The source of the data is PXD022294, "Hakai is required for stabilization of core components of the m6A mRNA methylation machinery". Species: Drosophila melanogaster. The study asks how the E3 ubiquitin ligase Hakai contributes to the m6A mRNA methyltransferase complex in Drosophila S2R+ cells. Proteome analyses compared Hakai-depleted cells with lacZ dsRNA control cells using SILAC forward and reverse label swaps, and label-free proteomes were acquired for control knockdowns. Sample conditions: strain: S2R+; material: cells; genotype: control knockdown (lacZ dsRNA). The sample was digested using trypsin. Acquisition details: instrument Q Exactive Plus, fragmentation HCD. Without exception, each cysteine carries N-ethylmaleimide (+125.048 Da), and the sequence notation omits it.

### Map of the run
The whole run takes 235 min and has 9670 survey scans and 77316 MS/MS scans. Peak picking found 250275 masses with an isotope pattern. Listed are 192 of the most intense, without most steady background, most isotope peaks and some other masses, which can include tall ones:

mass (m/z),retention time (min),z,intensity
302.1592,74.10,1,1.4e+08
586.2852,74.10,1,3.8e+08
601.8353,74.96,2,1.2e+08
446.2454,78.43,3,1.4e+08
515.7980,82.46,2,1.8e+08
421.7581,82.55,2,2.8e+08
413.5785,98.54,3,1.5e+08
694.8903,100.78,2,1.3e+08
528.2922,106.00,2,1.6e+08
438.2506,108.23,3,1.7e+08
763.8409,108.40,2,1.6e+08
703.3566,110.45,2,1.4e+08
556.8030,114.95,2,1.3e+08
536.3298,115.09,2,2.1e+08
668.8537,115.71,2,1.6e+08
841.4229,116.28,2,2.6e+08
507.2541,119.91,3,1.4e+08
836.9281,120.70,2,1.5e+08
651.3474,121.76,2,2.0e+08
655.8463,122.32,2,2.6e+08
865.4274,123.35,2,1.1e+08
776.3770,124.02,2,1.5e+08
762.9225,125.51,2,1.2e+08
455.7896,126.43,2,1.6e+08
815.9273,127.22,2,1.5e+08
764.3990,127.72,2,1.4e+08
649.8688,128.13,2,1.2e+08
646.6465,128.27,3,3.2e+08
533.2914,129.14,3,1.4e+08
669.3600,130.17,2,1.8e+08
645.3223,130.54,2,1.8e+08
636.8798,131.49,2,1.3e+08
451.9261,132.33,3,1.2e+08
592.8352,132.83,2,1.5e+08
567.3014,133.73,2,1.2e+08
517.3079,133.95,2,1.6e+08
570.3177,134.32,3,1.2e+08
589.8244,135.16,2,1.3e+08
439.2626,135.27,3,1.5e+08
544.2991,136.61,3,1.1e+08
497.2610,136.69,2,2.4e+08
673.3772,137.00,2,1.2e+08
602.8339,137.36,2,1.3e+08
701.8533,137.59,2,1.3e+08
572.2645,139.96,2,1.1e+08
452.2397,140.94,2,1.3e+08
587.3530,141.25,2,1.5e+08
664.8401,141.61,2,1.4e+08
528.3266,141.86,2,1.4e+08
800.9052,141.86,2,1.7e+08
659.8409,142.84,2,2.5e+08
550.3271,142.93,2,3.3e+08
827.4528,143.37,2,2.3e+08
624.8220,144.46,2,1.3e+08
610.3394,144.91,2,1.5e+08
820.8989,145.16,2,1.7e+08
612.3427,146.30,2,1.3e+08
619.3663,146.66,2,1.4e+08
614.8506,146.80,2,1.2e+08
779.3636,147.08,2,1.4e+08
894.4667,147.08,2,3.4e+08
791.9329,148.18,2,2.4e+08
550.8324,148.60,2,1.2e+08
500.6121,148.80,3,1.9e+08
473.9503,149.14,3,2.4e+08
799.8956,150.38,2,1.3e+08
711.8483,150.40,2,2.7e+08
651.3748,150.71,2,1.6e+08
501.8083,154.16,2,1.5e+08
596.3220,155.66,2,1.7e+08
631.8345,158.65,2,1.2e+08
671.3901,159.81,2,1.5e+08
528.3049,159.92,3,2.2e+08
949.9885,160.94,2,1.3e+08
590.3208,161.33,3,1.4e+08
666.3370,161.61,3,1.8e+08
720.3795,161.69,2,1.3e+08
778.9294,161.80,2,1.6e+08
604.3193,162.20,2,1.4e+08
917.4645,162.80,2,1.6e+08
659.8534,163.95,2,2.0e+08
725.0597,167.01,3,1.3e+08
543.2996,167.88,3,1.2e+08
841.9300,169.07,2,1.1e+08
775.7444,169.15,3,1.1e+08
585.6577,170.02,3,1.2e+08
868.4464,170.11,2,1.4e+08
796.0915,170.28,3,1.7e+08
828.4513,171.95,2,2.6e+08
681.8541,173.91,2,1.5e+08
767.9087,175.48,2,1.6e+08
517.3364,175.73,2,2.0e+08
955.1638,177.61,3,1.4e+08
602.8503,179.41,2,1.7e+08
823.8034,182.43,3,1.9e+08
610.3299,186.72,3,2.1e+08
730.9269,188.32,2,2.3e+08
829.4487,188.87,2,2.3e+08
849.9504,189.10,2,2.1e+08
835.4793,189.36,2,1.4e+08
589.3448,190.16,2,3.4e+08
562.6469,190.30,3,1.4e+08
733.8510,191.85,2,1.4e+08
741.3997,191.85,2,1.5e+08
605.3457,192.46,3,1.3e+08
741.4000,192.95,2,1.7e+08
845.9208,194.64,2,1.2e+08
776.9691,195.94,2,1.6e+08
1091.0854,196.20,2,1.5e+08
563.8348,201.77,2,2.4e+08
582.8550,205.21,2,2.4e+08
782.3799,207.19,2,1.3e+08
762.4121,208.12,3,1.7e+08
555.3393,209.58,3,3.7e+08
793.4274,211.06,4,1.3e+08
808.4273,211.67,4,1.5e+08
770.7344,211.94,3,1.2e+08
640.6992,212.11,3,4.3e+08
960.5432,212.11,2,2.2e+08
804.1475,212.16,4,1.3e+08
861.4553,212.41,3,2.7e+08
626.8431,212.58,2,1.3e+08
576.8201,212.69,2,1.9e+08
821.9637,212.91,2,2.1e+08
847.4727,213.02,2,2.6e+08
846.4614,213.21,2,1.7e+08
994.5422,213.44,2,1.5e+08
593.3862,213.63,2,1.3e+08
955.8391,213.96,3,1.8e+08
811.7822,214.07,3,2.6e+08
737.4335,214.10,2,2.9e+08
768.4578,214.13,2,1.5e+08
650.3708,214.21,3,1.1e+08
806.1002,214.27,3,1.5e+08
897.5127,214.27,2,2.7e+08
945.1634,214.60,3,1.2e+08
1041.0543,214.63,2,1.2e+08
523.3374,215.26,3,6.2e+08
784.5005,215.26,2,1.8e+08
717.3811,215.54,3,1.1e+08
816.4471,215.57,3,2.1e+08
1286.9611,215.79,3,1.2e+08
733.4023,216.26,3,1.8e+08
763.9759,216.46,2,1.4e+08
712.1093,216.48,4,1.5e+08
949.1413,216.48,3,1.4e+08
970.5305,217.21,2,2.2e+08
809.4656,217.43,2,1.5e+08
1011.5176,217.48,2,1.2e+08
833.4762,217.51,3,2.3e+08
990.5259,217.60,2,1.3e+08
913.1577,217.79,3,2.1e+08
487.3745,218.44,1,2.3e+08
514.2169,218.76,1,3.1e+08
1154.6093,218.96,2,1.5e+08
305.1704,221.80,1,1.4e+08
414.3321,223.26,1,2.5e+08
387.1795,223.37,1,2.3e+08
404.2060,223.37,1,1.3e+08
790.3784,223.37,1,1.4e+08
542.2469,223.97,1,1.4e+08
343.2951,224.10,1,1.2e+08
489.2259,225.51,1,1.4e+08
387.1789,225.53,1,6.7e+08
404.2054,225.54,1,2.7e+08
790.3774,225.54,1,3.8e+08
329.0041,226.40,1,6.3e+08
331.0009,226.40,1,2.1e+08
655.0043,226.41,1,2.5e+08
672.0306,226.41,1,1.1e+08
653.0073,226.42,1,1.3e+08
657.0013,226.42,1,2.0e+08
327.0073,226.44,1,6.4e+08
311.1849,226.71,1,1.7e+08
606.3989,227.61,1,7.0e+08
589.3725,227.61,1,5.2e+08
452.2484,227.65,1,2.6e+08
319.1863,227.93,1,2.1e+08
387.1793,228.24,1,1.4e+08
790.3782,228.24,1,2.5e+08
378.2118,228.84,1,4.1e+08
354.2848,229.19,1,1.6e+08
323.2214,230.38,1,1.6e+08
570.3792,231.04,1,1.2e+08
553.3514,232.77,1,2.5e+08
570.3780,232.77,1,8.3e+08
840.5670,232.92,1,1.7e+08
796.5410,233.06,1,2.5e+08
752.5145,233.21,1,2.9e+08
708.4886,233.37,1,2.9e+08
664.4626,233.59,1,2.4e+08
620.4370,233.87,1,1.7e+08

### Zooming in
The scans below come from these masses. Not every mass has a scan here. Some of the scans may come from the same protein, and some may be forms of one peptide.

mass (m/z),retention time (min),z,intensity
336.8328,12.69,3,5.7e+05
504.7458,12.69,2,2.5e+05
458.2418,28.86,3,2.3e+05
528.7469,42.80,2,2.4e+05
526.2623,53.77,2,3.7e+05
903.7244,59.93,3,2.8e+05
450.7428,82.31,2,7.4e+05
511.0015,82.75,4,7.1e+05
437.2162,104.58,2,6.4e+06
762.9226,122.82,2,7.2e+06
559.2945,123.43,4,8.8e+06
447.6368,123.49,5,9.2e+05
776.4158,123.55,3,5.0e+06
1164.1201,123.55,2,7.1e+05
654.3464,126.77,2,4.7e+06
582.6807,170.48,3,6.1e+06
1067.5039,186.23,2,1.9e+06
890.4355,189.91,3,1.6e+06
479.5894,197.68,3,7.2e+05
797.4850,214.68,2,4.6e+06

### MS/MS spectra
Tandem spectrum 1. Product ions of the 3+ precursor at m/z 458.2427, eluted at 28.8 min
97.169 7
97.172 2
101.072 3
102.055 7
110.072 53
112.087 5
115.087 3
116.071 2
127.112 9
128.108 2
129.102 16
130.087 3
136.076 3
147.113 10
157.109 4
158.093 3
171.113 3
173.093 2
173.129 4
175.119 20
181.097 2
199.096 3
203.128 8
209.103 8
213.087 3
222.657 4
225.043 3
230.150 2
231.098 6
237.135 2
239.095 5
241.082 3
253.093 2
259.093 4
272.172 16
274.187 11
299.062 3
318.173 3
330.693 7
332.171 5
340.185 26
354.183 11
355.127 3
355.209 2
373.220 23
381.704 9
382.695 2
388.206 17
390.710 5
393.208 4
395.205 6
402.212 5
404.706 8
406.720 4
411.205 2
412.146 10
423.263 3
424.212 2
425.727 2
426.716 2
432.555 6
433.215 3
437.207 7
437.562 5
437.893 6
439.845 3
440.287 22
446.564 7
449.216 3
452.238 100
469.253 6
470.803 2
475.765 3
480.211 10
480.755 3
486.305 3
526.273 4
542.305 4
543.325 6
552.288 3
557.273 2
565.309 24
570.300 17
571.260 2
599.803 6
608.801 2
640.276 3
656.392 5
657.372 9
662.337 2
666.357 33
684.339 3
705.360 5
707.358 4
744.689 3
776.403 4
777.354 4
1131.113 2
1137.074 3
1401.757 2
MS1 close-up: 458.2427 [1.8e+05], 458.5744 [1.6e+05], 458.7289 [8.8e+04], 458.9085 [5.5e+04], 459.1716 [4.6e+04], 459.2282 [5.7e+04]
Peptide matches: {"RPTNTHTGLGYR": "almost certain, 99%"}
Fragment annotation:
| m/z | ion |
|---|---|
| 175.119 | y1 +R |
| 395.205 | y3 +GY |
| 565.309 | y5 +GL |
| 666.357 | y6 +T |
| 402.212 | y7++ +H |
| 355.209 | b3 +RPT |
| 469.253 | b4 +N |
| 570.300 | b5 +T |
| 707.358 | b6 +H |
| 354.183 | b6++ |
| 404.706 | b7++ +T |
| 433.215 | b8++ +G |
| 599.803 | b11++ +LGY |
| 157.109 | y1-H2O |
| 158.093 | y1-NH3 |
| 393.208 | y7-H2O++ |
| 237.135 | b2-NH3 |
| 552.288 | b5-H2O |
| 424.212 | b8-H2O++ |
| 480.755 | b9-H2O++ |
| 542.305 | a5 |
| 452.238 | precursor-H2O+++ |
| 171.113 | internal-GL |
| 110.072 | Imm-H |
| 112.087 | Imm-R-NH3 |
| 136.076 | Imm-Y |
Another precursor seems to contribute: EENGITPR (2+, m/z 458.23): b2 259.093, y2 272.172, y3 373.220, y4 486.305, y5 543.325, y6 657.372

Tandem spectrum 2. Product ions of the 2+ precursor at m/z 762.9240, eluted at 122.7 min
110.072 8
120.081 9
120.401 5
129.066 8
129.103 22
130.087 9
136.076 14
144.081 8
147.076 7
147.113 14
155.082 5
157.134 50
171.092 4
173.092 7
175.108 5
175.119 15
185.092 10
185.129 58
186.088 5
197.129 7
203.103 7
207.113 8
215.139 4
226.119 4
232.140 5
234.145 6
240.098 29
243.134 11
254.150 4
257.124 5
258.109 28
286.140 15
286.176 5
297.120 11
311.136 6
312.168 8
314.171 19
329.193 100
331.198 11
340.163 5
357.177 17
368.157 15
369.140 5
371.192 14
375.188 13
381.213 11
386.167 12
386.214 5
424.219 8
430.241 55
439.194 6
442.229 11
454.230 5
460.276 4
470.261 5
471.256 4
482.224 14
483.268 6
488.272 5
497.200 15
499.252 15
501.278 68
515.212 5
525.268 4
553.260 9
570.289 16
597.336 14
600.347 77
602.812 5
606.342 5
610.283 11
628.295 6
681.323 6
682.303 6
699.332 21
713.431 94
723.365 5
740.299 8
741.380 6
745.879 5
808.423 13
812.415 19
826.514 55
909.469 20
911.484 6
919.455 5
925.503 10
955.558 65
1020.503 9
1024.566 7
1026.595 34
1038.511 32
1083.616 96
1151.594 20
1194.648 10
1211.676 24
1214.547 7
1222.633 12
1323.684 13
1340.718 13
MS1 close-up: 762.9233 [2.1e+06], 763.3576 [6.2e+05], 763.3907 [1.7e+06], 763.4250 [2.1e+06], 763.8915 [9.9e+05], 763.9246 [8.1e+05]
Peptide matches: {"ALEQGAEIIVATPGR": "almost certain, 99%"}
Fragment annotation:
| m/z | ion |
|---|---|
| 175.119 | y1 +R |
| 232.140 | y2 +G |
| 329.193 | y3 +P |
| 430.241 | y4 +T |
| 501.278 | y5 +A |
| 600.347 | y6 +V |
| 713.431 | y7 +I |
| 826.514 | y8 +I |
| 955.558 | y9 +E |
| 1026.595 | y10 +A |
| 1083.616 | y11 +G |
| 1211.676 | y12 +Q |
| 606.342 | y12++ |
| 1340.718 | y13 +E |
| 185.129 | b2 +AL |
| 314.171 | b3 +E |
| 442.229 | b4 +Q |
| 499.252 | b5 +G |
| 570.289 | b6 +A |
| 699.332 | b7 +E |
| 812.415 | b8 +I |
| 925.503 | b9 +I |
| 1024.566 | b10 +V |
| 312.168 | y3-NH3 |
| 483.268 | y5-H2O |
| 1194.648 | y12-NH3 |
| 597.336 | y12-H2O++ |
| 1323.684 | y13-NH3 |
| 424.219 | b4-H2O |
| 482.224 | b5-NH3 |
| 553.260 | b6-NH3 |
| 681.323 | b7-H2O |
| 682.303 | b7-NH3 |
| 157.134 | a2 |
| 286.176 | a3 |
| 471.256 | a5 |
| 129.066 | internal-GA |
| 155.082 | internal-PG |
| 173.092 | internal-AT |
| 186.088 | internal-QG |
| 215.139 | internal-LE-CO |
| 240.098 | internal-EQ-H2O |
| 243.134 | internal-LE |
| 257.124 | internal-QGA |
| 258.109 | internal-EQ |
| 371.192 | internal-LEQ |
| 386.167 | internal-EQGA |
Another precursor seems to contribute: TTTAIETGQEIFSK (2+, m/z 763.39): y1 147.113, b2 203.103, y2 234.145, b4 375.188, y3 381.213, b5 488.272, y7 808.423, y8 909.469, y9 1038.511, y10 1151.594, y11 1222.633

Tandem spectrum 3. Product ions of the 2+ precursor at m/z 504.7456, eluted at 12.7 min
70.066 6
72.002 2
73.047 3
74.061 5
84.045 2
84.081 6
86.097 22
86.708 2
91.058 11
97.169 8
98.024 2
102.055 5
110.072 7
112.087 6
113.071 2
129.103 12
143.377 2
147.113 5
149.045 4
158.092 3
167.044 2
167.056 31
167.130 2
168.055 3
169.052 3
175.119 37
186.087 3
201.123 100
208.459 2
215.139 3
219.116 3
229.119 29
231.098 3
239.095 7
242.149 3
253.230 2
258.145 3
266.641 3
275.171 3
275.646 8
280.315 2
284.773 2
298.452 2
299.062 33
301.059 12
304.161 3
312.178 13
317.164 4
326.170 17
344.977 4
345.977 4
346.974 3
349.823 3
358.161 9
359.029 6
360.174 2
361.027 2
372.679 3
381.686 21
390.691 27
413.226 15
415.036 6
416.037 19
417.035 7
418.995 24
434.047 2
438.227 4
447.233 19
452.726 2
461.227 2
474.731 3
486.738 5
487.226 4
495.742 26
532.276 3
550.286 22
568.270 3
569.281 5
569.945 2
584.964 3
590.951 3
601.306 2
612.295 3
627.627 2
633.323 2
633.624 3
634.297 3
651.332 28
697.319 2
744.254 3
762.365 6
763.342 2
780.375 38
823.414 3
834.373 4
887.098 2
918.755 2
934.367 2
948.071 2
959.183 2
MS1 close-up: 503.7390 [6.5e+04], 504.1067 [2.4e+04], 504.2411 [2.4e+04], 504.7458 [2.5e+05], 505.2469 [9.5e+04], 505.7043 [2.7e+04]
Peptide matches: {"DIETHTHR": "almost certain, 99%"}
Fragment annotation:
| m/z | ion |
|---|---|
| 175.119 | y1 +R |
| 312.178 | y2 +H |
| 413.226 | y3 +T |
| 550.286 | y4 +H |
| 275.646 | y4++ |
| 651.332 | y5 +T |
| 326.170 | y5++ |
| 780.375 | y6 +E |
| 390.691 | y6++ |
| 447.233 | y7++ +I |
| 229.119 | b2 +DI |
| 358.161 | b3 +E |
| 697.319 | b6 +THT |
| 834.373 | b7 +H |
| 158.092 | y1-NH3 |
| 532.276 | y4-H2O |
| 266.641 | y4-H2O++ |
| 633.323 | y5-H2O |
| 317.164 | y5-H2O++ |
| 762.365 | y6-H2O |
| 763.342 | y6-NH3 |
| 381.686 | y6-H2O++ |
| 438.227 | y7-H2O++ |
| 201.123 | a2 |
| 495.742 | precursor-H2O++ |
| 231.098 | internal-ET |
| 74.061 | Imm-T |
| 84.045 | Imm-E-H2O |
| 86.097 | Imm-L/I |
| 102.055 | Imm-E |
| 110.072 | Imm-H |
| 112.087 | Imm-R-NH3 |

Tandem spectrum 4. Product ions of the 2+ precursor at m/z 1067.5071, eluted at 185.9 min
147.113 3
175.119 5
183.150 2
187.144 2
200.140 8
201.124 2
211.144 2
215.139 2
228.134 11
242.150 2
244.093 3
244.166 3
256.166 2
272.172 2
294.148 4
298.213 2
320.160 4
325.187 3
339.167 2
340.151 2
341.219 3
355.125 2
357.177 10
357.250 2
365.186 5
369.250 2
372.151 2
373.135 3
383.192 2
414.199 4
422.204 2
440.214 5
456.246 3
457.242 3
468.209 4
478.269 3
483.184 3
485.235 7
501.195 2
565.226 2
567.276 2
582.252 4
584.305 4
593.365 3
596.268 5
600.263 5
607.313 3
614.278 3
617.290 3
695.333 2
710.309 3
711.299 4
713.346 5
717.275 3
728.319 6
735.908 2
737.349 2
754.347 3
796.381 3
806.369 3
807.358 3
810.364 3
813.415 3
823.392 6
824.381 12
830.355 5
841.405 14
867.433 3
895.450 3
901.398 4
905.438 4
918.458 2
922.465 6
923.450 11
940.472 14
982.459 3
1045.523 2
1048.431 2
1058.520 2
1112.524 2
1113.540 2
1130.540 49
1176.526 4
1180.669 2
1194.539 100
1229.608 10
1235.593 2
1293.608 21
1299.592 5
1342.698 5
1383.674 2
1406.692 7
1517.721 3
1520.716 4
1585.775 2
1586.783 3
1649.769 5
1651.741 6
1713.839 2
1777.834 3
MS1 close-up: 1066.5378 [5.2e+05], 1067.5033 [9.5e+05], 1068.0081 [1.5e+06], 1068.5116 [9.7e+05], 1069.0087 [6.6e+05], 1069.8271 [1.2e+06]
Peptide matches: {"NLEGADQLVPDDLM[+15.9949]ELAM[+15.9949]K": "almost certain, 99%"}
Fragment annotation:
| m/z | ion |
|---|---|
| 147.113 | y1 +K |
| 294.148 | y2 +M[+15.9949] |
| 365.186 | y3 +A |
| 478.269 | y4 +L |
| 607.313 | y5 +E |
| 754.347 | y6 +M[+15.9949] |
| 867.433 | y7 +L |
| 982.459 | y8 +D |
| 1194.539 | y10 +PD |
| 1293.608 | y11 +V |
| 1406.692 | y12 +L |
| 1649.769 | y14 +DQ |
| 1777.834 | y16 +GA |
| 228.134 | b2 +NL |
| 357.177 | b3 +E |
| 414.199 | b4 +G |
| 485.235 | b5 +A |
| 600.263 | b6 +D |
| 728.319 | b7 +Q |
| 841.405 | b8 +L |
| 940.472 | b9 +V |
| 918.458 | y8-CH4SO |
| 1130.540 | y10-CH4SO |
| 1176.526 | y10-H2O |
| 1229.608 | y11-CH4SO |
| 1342.698 | y12-CH4SO |
| 695.333 | y12-NH3++ |
| 1517.721 | y13-NH3 |
| 1585.775 | y14-CH4SO |
| 1713.839 | y16-CH4SO |
| 339.167 | b3-H2O |
| 340.151 | b3-NH3 |
| 468.209 | b5-NH3 |
| 582.252 | b6-H2O |
| 710.309 | b7-H2O |
| 711.299 | b7-NH3 |
| 823.392 | b8-H2O |
| 824.381 | b8-NH3 |
| 922.465 | b9-H2O |
| 923.450 | b9-NH3 |
| 200.140 | a2 |
| 457.242 | a5 |
| 813.415 | a8 |
| 242.150 | internal-QL |
| 244.093 | internal-DQ |
| 341.219 | internal-QLV |
| 372.151 | internal-GADQ |
| 373.135 | internal-EGAD |
| 456.246 | internal-DQLV |
| 717.275 | internal-PDDLM[+15.9949]E |
| 1586.783 | y14-CH4SO isotope |

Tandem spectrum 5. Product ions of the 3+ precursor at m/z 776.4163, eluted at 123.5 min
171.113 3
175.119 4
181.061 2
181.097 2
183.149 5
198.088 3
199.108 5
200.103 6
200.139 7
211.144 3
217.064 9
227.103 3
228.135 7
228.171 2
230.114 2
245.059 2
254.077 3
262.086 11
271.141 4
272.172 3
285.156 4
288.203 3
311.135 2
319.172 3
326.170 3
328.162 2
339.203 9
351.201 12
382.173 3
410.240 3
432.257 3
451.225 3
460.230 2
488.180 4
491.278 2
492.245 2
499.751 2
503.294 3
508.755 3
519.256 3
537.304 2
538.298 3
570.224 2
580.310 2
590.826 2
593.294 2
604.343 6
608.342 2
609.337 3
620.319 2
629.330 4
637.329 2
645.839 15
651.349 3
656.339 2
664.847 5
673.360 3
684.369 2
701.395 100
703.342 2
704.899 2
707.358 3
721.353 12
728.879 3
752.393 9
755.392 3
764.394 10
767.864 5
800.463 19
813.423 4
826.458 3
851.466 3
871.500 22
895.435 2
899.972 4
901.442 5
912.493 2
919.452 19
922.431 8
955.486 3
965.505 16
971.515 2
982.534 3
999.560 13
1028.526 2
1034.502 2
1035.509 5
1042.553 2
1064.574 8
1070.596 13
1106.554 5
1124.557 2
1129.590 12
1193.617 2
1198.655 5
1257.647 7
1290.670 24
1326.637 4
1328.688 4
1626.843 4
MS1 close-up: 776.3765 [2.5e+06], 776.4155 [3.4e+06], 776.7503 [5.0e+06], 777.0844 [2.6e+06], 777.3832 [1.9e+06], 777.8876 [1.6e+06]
Peptide matches: {"KAEYTQPTPIQAQAVPTALSGR": "almost certain, 99%"}
Fragment annotation:
| m/z | ion |
|---|---|
| 175.119 | y1 +R |
| 319.172 | y3 +SG |
| 432.257 | y4 +L |
| 503.294 | y5 +A |
| 604.343 | y6 +T |
| 701.395 | y7 +P |
| 351.201 | y7++ |
| 800.463 | y8 +V |
| 871.500 | y9 +A |
| 999.560 | y10 +Q |
| 1070.596 | y11 +A |
| 1198.655 | y12 +Q |
| 704.899 | y14++ +PI |
| 200.139 | b2 +KA |
| 492.245 | b4 +EY |
| 593.294 | b5 +T |
| 721.353 | b6 +Q |
| 919.452 | b8 +PT |
| 460.230 | b8++ |
| 508.755 | b9++ +P |
| 1129.590 | b10 +I |
| 1257.647 | b11 +Q |
| 629.330 | b11++ |
| 1328.688 | b12 +A |
| 664.847 | b12++ |
| 728.879 | b13++ +Q |
| 764.394 | b14++ +A |
| 1626.843 | b15 +V |
| 684.369 | y7-NH3 |
| 982.534 | y10-NH3 |
| 491.278 | y10-H2O++ |
| 590.826 | y12-H2O++ |
| 703.342 | b6-H2O |
| 901.442 | b8-H2O |
| 451.225 | b8-H2O++ |
| 499.751 | b9-H2O++ |
| 620.319 | b11-H2O++ |
| 656.339 | b12-NH3++ |
| 755.392 | b14-H2O++ |
| 171.113 | internal-AV |
| 181.097 | internal-PT-H2O |
| 183.149 | internal-PI-CO |
| 199.108 | internal-PT |
| 200.103 | internal-QA |
| 211.144 | internal-PI |
| 230.114 | internal-TQ |
| 271.141 | internal-AQA |
| 328.162 | internal-QAQ |
| 339.203 | internal-PIQ |
| 410.240 | internal-PIQA |
| 537.304 | internal-PTPIQ |
| 538.298 | internal-PIQAQ |
| 608.342 | internal-PTPIQA |
| 609.337 | internal-PIQAQA |
Another precursor seems to contribute: M[+15.9949]NPEVNVTAYELR (2+, m/z 776.38): b2 262.086, y2 288.203, b4 488.180, y4 580.310, y5 651.349, y6 752.393, y7 851.466, y8 965.505, y9 1064.574, y10 1193.617, y11 1290.670

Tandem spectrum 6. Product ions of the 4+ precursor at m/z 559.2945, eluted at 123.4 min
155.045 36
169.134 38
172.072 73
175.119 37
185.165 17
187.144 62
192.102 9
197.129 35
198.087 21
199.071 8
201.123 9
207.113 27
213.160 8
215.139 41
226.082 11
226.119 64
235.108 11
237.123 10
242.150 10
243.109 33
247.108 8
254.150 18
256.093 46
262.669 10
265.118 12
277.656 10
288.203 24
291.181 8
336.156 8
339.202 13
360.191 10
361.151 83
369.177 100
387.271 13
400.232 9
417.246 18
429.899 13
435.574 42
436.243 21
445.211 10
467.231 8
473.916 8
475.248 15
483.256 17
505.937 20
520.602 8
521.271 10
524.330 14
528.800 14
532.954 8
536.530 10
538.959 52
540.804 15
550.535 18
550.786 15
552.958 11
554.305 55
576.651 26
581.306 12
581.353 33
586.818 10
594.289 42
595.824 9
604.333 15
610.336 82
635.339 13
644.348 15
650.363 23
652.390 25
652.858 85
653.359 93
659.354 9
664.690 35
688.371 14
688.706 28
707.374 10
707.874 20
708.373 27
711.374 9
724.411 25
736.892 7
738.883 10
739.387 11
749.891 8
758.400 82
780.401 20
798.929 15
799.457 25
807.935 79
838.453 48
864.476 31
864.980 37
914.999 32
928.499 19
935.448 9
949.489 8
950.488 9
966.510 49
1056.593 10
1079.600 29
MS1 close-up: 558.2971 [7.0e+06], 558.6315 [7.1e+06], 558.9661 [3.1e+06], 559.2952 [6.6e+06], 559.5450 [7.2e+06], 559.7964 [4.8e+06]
Peptide matches: {"GNAYTLVTDKDKEFAGHLVR": "almost certain, 99%"}
Fragment annotation:
| m/z | ion |
|---|---|
| 175.119 | y1 +R |
| 387.271 | y3 +LV |
| 524.330 | y4 +H |
| 262.669 | y4++ |
| 581.353 | y5 +G |
| 291.181 | y5++ |
| 652.390 | y6 +A |
| 799.457 | y7 +F |
| 400.232 | y7++ |
| 928.499 | y8 +E |
| 1056.593 | y9 +K |
| 528.800 | y9++ |
| 650.363 | y11++ +KD |
| 707.874 | y12++ +D |
| 758.400 | y13++ +T |
| 505.937 | y13+++ |
| 807.935 | y14++ +V |
| 538.959 | y14+++ |
| 864.476 | y15++ +L |
| 576.651 | y15+++ |
| 914.999 | y16++ +T |
| 610.336 | y16+++ |
| 664.690 | y17+++ +Y |
| 688.371 | y18+++ +A |
| 172.072 | b2 +GN |
| 243.109 | b3 +A |
| 935.448 | b9 |
| 749.891 | y13-NH3++ |
| 798.929 | y14-H2O++ |
| 155.045 | b2-NH3 |
| 226.082 | b3-NH3 |
| 336.156 | internal-AYT |
| 688.706 | y18+++ isotope |
| 708.373 | y12++ isotope |
| 864.980 | y15++ isotope |
Another precursor seems to contribute: KSNYTLNLRWYSK (3+, m/z 558.30): b5 594.289, b6 707.374, y5 739.387, y7 966.510, y8 1079.600

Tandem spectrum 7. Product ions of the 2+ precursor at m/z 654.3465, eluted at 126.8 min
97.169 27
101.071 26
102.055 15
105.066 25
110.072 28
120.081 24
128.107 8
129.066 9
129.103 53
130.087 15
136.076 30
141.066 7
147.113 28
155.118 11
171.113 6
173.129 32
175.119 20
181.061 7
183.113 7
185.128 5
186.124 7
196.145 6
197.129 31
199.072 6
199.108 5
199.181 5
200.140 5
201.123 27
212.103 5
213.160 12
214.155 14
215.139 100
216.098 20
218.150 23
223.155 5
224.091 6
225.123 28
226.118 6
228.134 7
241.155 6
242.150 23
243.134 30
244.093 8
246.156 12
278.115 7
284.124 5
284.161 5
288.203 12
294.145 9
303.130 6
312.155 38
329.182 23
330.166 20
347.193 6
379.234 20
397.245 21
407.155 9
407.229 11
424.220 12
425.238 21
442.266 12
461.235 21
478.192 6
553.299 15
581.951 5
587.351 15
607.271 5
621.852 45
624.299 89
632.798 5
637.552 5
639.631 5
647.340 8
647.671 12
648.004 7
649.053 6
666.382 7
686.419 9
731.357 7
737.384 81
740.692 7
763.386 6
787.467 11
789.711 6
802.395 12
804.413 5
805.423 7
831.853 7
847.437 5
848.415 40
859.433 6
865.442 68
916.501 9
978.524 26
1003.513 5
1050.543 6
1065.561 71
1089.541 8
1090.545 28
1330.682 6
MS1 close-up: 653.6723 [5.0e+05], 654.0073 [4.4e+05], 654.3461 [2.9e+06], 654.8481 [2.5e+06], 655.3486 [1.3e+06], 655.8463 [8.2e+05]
Peptide matches: {"ELSLQIYNEAK": "almost certain, 99%"}
Fragment annotation:
| m/z | ion |
|---|---|
| 147.113 | y1 +K |
| 218.150 | y2 +A |
| 347.193 | y3 +E |
| 461.235 | y4 +N |
| 624.299 | y5 +Y |
| 737.384 | y6 +I |
| 865.442 | y7 +Q |
| 978.524 | y8 +L |
| 1065.561 | y9 +S |
| 243.134 | b2 +EL |
| 330.166 | b3 +S |
| 1090.545 | b9 |
| 129.103 | y1-H2O |
| 130.087 | y1-NH3 |
| 200.140 | y2-H2O |
| 201.123 | y2-NH3 |
| 329.182 | y3-H2O |
| 607.271 | y5-NH3 |
| 847.437 | y7-H2O |
| 848.415 | y7-NH3 |
| 424.220 | y7-H2O++ |
| 225.123 | b2-H2O |
| 312.155 | b3-H2O |
| 425.238 | b4-H2O |
| 553.299 | b5-H2O |
| 666.382 | b6-H2O |
| 102.055 | a1 |
| 215.139 | a2 |
| 214.155 | internal-LQ-CO |
| 216.098 | internal-NE-CO |
| 242.150 | internal-LQ |
| 244.093 | internal-NE |
| 278.115 | internal-YN |
| 407.155 | internal-YNE |
| 442.266 | internal-LSLQ |
| 478.192 | internal-YNEA |
| 101.071 | Imm-Q |
| 136.076 | Imm-Y |

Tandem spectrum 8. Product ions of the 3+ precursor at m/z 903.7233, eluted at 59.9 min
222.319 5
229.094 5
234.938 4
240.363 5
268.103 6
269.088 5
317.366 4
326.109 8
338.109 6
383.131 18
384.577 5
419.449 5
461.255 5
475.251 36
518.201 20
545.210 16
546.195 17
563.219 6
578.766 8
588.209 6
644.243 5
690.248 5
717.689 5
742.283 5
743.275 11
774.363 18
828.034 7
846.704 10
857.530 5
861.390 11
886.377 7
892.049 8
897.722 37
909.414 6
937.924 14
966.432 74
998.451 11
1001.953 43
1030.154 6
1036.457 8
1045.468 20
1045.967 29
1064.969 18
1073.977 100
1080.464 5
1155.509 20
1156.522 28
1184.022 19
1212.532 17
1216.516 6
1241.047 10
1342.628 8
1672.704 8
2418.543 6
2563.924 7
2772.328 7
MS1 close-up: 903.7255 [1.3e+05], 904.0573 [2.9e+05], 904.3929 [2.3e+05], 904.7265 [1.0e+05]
Peptide matches: {"GNGGGGYGSAGGSESTASVSAHSPSDGPSSK": "almost certain, 98%"}
Fragment annotation:
| m/z | ion |
|---|---|
| 475.251 | y5 |
| 774.363 | y8 +PSD |
| 861.390 | y9 +S |
| 998.451 | y10 +H |
| 1156.522 | y12 +SA |
| 578.766 | y12++ |
| 1342.628 | y14 +SV |
| 909.414 | y19++ |
| 937.924 | y20++ +G |
| 966.432 | y21++ +G |
| 1001.953 | y22++ +A |
| 1045.468 | y23++ +S |
| 1073.977 | y24++ +G |
| 1155.509 | y25++ +Y |
| 1184.022 | y26++ +G |
| 1212.532 | y27++ +G |
| 1241.047 | y28++ +G |
| 846.704 | y29+++ +G |
| 229.094 | b3 +GNG |
| 563.219 | b7 |
| 1036.457 | y23-H2O++ |
| 1064.969 | y24-H2O++ |
| 268.103 | b4-H2O |
| 269.088 | b4-NH3 |
| 326.109 | b5-NH3 |
| 383.131 | b6-NH3 |
| 545.210 | b7-H2O |
| 546.195 | b7-NH3 |
| 690.248 | b9-NH3 |
| 897.722 | precursor-H2O+++ |
| 1045.967 | y23++ isotope |

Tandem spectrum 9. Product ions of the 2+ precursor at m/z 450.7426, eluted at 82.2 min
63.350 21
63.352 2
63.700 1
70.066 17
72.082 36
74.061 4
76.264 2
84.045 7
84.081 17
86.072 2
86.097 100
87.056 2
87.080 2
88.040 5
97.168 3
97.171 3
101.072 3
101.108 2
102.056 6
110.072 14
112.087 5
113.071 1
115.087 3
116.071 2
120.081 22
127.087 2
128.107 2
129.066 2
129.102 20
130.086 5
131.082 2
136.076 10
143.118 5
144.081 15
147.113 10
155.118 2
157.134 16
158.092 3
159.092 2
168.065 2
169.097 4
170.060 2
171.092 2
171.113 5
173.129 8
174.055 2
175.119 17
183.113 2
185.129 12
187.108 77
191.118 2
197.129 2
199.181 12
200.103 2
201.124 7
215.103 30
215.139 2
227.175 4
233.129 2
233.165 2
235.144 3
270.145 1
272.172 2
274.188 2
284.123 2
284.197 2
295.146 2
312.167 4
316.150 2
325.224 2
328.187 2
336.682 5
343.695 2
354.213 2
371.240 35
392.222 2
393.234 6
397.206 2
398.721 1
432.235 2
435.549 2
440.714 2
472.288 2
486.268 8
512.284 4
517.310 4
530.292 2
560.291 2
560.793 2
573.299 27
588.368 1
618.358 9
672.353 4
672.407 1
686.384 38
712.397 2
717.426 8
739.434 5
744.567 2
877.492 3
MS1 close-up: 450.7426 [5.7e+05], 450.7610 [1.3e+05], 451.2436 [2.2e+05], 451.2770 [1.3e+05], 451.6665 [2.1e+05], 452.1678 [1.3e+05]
Peptide matches: {"DVLSDPVR": "almost certain, 99%"}
Fragment annotation:
| m/z | ion |
|---|---|
| 175.119 | y1 +R |
| 274.188 | y2 +V |
| 371.240 | y3 +P |
| 486.268 | y4 +D |
| 573.299 | y5 +S |
| 686.384 | y6 +L |
| 343.695 | y6++ |
| 393.234 | y7++ +V |
| 215.103 | b2 +DV |
| 328.187 | b3 +L |
| 158.092 | y1-NH3 |
| 354.213 | y3-NH3 |
| 397.206 | b4-H2O |
| 88.040 | a1 |
| 187.108 | a2 |
| 173.129 | internal-LS-CO |
| 183.113 | internal-LS-H2O |
| 197.129 | internal-PV |
| 201.124 | internal-LS |
| 316.150 | internal-LSD |
| 70.066 | Imm-P |
| 72.082 | Imm-V |
| 86.097 | Imm-L/I |
| 112.087 | Imm-R-NH3 |
Another precursor seems to contribute: ALVTSVGVR (2+, m/z 451.28): b2 185.129, b3 284.197, y5 517.310, y6 618.358, y7 717.426

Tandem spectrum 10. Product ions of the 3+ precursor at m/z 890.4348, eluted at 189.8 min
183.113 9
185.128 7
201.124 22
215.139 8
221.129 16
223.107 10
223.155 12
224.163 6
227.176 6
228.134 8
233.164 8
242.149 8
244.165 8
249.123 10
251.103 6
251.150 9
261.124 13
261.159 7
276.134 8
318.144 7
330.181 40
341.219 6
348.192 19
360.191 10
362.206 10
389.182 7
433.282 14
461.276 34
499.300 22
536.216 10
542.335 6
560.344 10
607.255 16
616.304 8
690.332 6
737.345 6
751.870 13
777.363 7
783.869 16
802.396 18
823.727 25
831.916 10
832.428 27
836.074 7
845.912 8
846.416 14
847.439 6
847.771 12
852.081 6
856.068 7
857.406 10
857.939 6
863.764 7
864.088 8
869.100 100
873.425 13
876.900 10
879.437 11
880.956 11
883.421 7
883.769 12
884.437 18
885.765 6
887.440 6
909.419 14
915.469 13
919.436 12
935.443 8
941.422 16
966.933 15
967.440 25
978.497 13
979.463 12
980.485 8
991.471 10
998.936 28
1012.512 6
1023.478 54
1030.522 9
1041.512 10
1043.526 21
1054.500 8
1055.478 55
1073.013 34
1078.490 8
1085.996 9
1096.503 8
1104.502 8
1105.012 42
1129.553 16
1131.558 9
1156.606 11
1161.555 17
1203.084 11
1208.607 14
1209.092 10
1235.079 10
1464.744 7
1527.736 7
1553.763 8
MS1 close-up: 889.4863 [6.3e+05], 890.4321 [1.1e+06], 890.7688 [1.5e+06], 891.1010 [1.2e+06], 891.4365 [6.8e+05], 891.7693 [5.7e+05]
Peptide matches: {"VTFLVLDEADRM[+15.9949]FHM[+15.9949]GFEPQVR": "almost certain, 99%"}
Fragment annotation:
| m/z | ion |
|---|---|
| 499.300 | y4 |
| 832.428 | y7 +GFE |
| 979.463 | y8 +M[+15.9949] |
| 783.869 | y12++ |
| 876.900 | y14++ +AD |
| 941.422 | y15++ +E |
| 998.936 | y16++ +D |
| 1055.478 | y17++ +L |
| 1105.012 | y18++ +V |
| 1161.555 | y19++ +L |
| 1235.079 | y20++ +F |
| 823.727 | y20+++ |
| 857.406 | y21+++ +T |
| 201.124 | b2 +VT |
| 348.192 | b3 +F |
| 461.276 | b4 +L |
| 560.344 | b5 +V |
| 1553.763 | b13 |
| 845.912 | b14++ +H |
| 919.436 | b15++ +M[+15.9949] |
| 1085.996 | b18++ +GFE |
| 915.469 | y8-CH4SO |
| 751.870 | y12-CH4SO++ |
| 909.419 | y15-CH4SO++ |
| 966.933 | y16-CH4SO++ |
| 1023.478 | y17-CH4SO++ |
| 1073.013 | y18-CH4SO++ |
| 1096.503 | y18-NH3++ |
| 1129.553 | y19-CH4SO++ |
| 1203.084 | y20-CH4SO++ |
| 183.113 | b2-H2O |
| 330.181 | b3-H2O |
| 542.335 | b5-H2O |
| 433.282 | a4 |
| 869.100 | precursor-CH4SO+++ |
| 884.437 | precursor-H2O+++ |
| 362.206 | internal-TFL |
| 846.416 | b14++ isotope |
| 967.440 | y16-CH4SO++ isotope |

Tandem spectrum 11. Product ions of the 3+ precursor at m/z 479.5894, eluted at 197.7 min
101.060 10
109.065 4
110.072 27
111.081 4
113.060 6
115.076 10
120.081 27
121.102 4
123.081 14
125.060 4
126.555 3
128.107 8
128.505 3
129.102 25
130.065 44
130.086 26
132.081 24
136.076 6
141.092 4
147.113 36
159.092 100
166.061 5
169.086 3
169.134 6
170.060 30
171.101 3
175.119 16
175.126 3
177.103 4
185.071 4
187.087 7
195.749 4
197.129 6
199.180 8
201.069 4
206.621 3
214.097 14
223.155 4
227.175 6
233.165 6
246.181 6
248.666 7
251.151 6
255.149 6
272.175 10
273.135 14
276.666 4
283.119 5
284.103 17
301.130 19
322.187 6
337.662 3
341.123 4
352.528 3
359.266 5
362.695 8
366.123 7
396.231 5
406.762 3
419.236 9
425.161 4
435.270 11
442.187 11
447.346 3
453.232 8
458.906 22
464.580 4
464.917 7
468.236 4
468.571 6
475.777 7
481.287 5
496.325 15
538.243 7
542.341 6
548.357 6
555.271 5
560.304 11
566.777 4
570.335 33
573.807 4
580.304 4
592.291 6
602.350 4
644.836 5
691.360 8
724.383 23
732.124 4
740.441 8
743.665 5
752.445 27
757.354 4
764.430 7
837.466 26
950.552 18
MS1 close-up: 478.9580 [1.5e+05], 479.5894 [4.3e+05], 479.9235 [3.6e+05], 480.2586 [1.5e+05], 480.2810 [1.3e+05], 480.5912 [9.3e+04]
Peptide matches: {"WNWLLCHLVK": "almost certain, 99%"}
Fragment annotation:
| m/z | ion |
|---|---|
| 147.113 | y1 +K |
| 246.181 | y2 +V |
| 359.266 | y3 +L |
| 496.325 | y4 +H |
| 248.666 | y4++ |
| 724.383 | y5 +C |
| 362.695 | y5++ |
| 837.466 | y6 +L |
| 419.236 | y6++ |
| 950.552 | y7 +L |
| 475.777 | y7++ |
| 301.130 | b2 +WN |
| 129.102 | y1-H2O |
| 130.086 | y1-NH3 |
| 560.304 | y8-NH3++ |
| 283.119 | b2-H2O |
| 284.103 | b2-NH3 |
| 273.135 | a2 |
| 592.291 | internal-LLCH |
| 110.072 | Imm-H |
| 159.092 | Imm-W |

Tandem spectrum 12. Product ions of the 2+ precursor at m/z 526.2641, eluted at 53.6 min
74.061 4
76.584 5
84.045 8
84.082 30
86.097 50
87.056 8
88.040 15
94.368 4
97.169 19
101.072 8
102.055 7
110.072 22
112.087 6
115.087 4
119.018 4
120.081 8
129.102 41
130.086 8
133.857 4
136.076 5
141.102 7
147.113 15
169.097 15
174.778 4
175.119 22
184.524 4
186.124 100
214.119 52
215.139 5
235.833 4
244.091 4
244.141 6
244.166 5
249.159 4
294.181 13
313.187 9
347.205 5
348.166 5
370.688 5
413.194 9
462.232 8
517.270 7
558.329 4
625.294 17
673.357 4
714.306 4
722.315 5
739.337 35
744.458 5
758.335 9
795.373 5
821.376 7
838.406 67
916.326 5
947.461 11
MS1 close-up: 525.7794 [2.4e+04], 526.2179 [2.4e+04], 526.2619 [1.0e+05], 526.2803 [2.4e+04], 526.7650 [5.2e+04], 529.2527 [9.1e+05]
Peptide matches: {"NVVNYDTAR": "almost certain, 99%"}
Fragment annotation:
| m/z | ion |
|---|---|
| 175.119 | y1 +R |
| 347.205 | y3 +TA |
| 462.232 | y4 +D |
| 625.294 | y5 +Y |
| 739.337 | y6 +N |
| 838.406 | y7 +V |
| 214.119 | b2 +NV |
| 313.187 | b3 +V |
| 722.315 | y6-NH3 |
| 821.376 | y7-NH3 |
| 87.056 | a1 |
| 186.124 | a2 |
| 74.061 | Imm-T |
| 88.040 | Imm-D |
| 112.087 | Imm-R-NH3 |
| 136.076 | Imm-Y |

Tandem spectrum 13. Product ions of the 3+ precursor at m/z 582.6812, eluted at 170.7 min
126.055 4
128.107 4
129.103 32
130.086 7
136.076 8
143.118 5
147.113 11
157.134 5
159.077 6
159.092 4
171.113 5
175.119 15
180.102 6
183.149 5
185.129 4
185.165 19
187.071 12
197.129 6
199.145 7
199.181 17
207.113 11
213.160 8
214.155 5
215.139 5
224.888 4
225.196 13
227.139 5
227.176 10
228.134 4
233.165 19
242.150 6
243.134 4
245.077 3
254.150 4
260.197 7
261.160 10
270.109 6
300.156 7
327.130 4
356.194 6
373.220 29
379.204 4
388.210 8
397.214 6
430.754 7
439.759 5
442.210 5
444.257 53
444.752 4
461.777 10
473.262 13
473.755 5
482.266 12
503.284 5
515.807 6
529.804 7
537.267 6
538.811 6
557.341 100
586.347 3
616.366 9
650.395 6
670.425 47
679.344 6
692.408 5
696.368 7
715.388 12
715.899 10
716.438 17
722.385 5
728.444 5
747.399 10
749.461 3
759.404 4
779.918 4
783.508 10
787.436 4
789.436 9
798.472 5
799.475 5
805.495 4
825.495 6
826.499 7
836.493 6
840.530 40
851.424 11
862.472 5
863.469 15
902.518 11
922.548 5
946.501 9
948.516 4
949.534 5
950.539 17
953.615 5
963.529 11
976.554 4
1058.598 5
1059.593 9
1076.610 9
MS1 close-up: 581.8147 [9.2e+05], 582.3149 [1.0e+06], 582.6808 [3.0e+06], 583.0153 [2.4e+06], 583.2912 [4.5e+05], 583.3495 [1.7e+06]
Peptide matches: {"QLKPGDGPIGLILAPTR": "almost certain, 99%"}
Fragment annotation:
| m/z | ion |
|---|---|
| 175.119 | y1 +R |
| 373.220 | y3 +PT |
| 444.257 | y4 +A |
| 557.341 | y5 +L |
| 670.425 | y6 +I |
| 783.508 | y7 +L |
| 840.530 | y8 +G |
| 953.615 | y9 +I |
| 242.150 | b2 +QL |
| 696.368 | b7 |
| 397.214 | b8++ +P |
| 963.529 | b10 +IG |
| 482.266 | b10++ |
| 1076.610 | b11 +L |
| 538.811 | b11++ |
| 356.194 | y3-NH3 |
| 254.150 | b5-NH3++ |
| 679.344 | b7-NH3 |
| 388.210 | b8-H2O++ |
| 444.752 | b9-H2O++ |
| 946.501 | b10-NH3 |
| 473.262 | b10-H2O++ |
| 473.755 | b10-NH3++ |
| 1058.598 | b11-H2O |
| 1059.593 | b11-NH3 |
| 529.804 | b11-H2O++ |
| 586.347 | b12-H2O++ |
| 214.155 | a2 |
| 143.118 | internal-IG-CO |
| 157.134 | internal-LA-CO |
| 171.113 | internal-IG |
| 185.129 | internal-LA |
| 199.181 | internal-LI-CO |
| 227.176 | internal-LI |
| 270.109 | internal-PGD |
| 327.130 | internal-PGDG |
| 537.267 | internal-PGDGPI |

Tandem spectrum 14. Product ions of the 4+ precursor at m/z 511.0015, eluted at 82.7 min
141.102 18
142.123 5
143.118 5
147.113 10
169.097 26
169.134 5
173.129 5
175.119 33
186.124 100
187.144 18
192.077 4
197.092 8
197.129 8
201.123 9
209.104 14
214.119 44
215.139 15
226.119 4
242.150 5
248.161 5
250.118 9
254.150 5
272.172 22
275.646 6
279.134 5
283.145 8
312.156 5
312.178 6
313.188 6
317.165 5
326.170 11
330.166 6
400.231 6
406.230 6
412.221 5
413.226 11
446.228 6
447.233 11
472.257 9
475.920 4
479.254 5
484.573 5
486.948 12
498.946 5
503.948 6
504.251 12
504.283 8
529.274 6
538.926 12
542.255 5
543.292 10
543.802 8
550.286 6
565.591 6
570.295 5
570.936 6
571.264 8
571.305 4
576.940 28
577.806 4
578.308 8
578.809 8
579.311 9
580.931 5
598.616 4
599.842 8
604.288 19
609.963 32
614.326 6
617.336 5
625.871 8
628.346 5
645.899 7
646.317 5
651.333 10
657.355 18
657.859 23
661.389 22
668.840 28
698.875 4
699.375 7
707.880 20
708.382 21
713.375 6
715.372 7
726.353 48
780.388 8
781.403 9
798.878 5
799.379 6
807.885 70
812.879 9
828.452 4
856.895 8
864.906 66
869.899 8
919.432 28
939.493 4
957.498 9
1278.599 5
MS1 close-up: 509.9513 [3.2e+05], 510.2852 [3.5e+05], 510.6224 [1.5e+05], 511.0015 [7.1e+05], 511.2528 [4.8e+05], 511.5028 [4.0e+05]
Against scan 12, this peptide measures about 989.46 Da heavier. The peaks in common include that scan's b2, b3 and y1.
Peptide matches: {"NVVNYDTARDIETHTHR": "almost certain, 99%"}
Fragment annotation:
| m/z | ion |
|---|---|
| 175.119 | y1 +R |
| 312.178 | y2 +H |
| 413.226 | y3 +T |
| 550.286 | y4 +H |
| 275.646 | y4++ |
| 651.333 | y5 +T |
| 326.170 | y5++ |
| 447.233 | y7++ +IE |
| 668.840 | y11++ |
| 446.228 | y11+++ |
| 726.353 | y12++ +D |
| 484.573 | y12+++ |
| 807.885 | y13++ +Y |
| 538.926 | y13+++ |
| 864.906 | y14++ +N |
| 576.940 | y14+++ |
| 609.963 | y15+++ +V |
| 214.119 | b2 +NV |
| 313.188 | b3 +V |
| 317.165 | y5-H2O++ |
| 798.878 | y13-H2O++ |
| 799.379 | y13-NH3++ |
| 197.092 | b2-NH3 |
| 856.895 | b15-NH3++ |
| 186.124 | a2 |

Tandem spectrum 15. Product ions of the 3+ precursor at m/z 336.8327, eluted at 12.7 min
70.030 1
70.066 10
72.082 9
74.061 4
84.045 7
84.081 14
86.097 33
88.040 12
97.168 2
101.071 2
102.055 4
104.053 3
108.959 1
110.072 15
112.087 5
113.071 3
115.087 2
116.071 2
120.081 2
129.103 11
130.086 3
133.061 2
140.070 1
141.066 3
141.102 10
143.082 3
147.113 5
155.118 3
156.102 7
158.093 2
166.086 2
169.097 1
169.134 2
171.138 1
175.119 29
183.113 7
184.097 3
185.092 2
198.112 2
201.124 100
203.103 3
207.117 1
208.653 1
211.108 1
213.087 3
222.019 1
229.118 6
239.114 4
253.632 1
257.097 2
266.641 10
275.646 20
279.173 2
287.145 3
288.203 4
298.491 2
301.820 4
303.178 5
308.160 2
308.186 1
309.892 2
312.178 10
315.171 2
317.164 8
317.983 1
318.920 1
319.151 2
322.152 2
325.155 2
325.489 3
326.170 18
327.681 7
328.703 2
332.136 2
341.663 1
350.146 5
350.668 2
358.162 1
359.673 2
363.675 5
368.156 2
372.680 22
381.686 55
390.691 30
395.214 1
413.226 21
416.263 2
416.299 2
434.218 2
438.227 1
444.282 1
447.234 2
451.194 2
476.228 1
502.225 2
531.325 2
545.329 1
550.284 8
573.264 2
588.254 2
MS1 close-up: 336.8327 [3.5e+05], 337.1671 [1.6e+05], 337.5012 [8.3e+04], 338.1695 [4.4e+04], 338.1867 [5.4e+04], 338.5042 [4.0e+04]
The same neutral mass as scan 3, in a different charge state and at about the same time. The peaks in common include that scan's y1, y2, y3, y4, y4++, y5++, y6++ and y7++.
Peptide matches: {"DIETHTHR": "almost certain, 99%"}
Fragment annotation:
| m/z | ion |
|---|---|
| 175.119 | y1 +R |
| 312.178 | y2 +H |
| 413.226 | y3 +T |
| 207.117 | y3++ |
| 550.284 | y4 +H |
| 275.646 | y4++ |
| 326.170 | y5++ +T |
| 390.691 | y6++ +E |
| 447.234 | y7++ +I |
| 298.491 | y7+++ |
| 229.118 | b2 +DI |
| 358.162 | b3 +E |
| 158.093 | y1-NH3 |
| 395.214 | y3-H2O |
| 198.112 | y3-H2O++ |
| 266.641 | y4-H2O++ |
| 317.164 | y5-H2O++ |
| 381.686 | y6-H2O++ |
| 438.227 | y7-H2O++ |
| 211.108 | b2-H2O |
| 88.040 | a1 |
| 201.124 | a2 |
| 239.114 | internal-TH |
| 350.146 | internal-ETH-H2O |
| 368.156 | internal-ETH |
| 74.061 | Imm-T |
| 84.045 | Imm-E-H2O |
| 86.097 | Imm-L/I |
| 102.055 | Imm-E |
| 110.072 | Imm-H |
| 112.087 | Imm-R-NH3 |

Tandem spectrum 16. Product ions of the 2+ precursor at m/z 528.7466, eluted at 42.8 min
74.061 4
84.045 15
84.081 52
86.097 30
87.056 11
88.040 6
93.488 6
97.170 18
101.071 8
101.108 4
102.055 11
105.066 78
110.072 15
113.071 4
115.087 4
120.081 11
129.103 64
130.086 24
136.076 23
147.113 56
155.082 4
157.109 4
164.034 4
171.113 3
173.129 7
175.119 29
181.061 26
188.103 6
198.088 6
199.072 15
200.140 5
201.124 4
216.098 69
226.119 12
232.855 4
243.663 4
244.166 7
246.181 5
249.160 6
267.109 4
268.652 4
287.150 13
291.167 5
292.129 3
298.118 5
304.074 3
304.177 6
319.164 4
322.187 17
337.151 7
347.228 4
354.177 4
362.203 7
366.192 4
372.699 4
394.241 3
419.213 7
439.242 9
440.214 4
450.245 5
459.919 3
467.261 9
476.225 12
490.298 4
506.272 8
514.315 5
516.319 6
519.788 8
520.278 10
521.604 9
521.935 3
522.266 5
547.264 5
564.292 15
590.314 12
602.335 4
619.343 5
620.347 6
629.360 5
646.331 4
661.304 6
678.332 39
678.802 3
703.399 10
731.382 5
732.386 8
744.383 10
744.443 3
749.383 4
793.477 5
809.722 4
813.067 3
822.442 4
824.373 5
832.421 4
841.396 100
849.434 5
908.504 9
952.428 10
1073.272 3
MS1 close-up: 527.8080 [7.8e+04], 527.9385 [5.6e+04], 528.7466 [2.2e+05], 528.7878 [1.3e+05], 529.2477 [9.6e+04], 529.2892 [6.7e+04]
Peptide matches: {"SQYNNQFR": "almost certain, 99%"}
Fragment annotation:
| m/z | ion |
|---|---|
| 175.119 | y1 +R |
| 322.187 | y2 +F |
| 450.245 | y3 +Q |
| 564.292 | y4 +N |
| 678.332 | y5 +N |
| 841.396 | y6 +Y |
| 216.098 | b2 +SQ |
| 157.109 | y1-H2O |
| 304.177 | y2-H2O |
| 547.264 | y4-NH3 |
| 661.304 | y5-NH3 |
| 824.373 | y6-NH3 |
| 952.428 | y7-NH3 |
| 198.088 | b2-H2O |
| 199.072 | b2-NH3 |
| 188.103 | a2 |
| 84.045 | Imm-Q-NH3 |
| 87.056 | Imm-N |
| 101.071 | Imm-Q |
| 120.081 | Imm-F |
| 136.076 | Imm-Y |

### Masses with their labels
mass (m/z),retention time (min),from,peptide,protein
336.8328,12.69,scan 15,DIETHTHR,DmRH27
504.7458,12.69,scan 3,DIETHTHR,DmRH27
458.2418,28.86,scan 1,RPTNTHTGLGYR,DmRH27
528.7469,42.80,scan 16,SQYNNQFR,DmRH27
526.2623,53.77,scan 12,NVVNYDTAR,DmRH27
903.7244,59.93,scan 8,GNGGGGYGSAGGSESTASVSAHSPSDGPSSK,DmRH27
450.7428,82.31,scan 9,DVLSDPVR,DmRH27
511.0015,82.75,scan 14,NVVNYDTARDIETHTHR,DmRH27
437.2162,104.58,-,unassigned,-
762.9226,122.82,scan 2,ALEQGAEIIVATPGR,DmRH27
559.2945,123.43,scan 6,GNAYTLVTDKDKEFAGHLVR,DmRH27
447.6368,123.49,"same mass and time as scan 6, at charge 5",GNAYTLVTDKDKEFAGHLVR,DmRH27
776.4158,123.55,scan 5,KAEYTQPTPIQAQAVPTALSGR,DmRH27
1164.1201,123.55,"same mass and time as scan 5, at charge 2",KAEYTQPTPIQAQAVPTALSGR,DmRH27
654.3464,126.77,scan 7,ELSLQIYNEAK,DmRH27
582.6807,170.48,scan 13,QLKPGDGPIGLILAPTR,DmRH27
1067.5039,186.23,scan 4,NLEGADQLVPDDLM[+15.9949]ELAM[+15.9949]K,DmRH27
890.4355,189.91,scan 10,VTFLVLDEADRM[+15.9949]FHM[+15.9949]GFEPQVR,DmRH27
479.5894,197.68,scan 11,WNWLLCHLVK,DmRH27
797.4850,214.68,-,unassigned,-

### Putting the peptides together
- Scans 1, 2, 3, 4, 5, 6, 7, 8, 9, 10, 11, 12, 13, 14, 15 and 16: 15 peptides of ATP-dependent RNA helicase DDX42 (DmRH27, Q9VTC1). These scans cover residues 286-307, 336-363, 388-402, 417-438, 467-474, 501-510, 585-601, 612-650, 666-677, 680-710 and 731-738 of its 791 residues.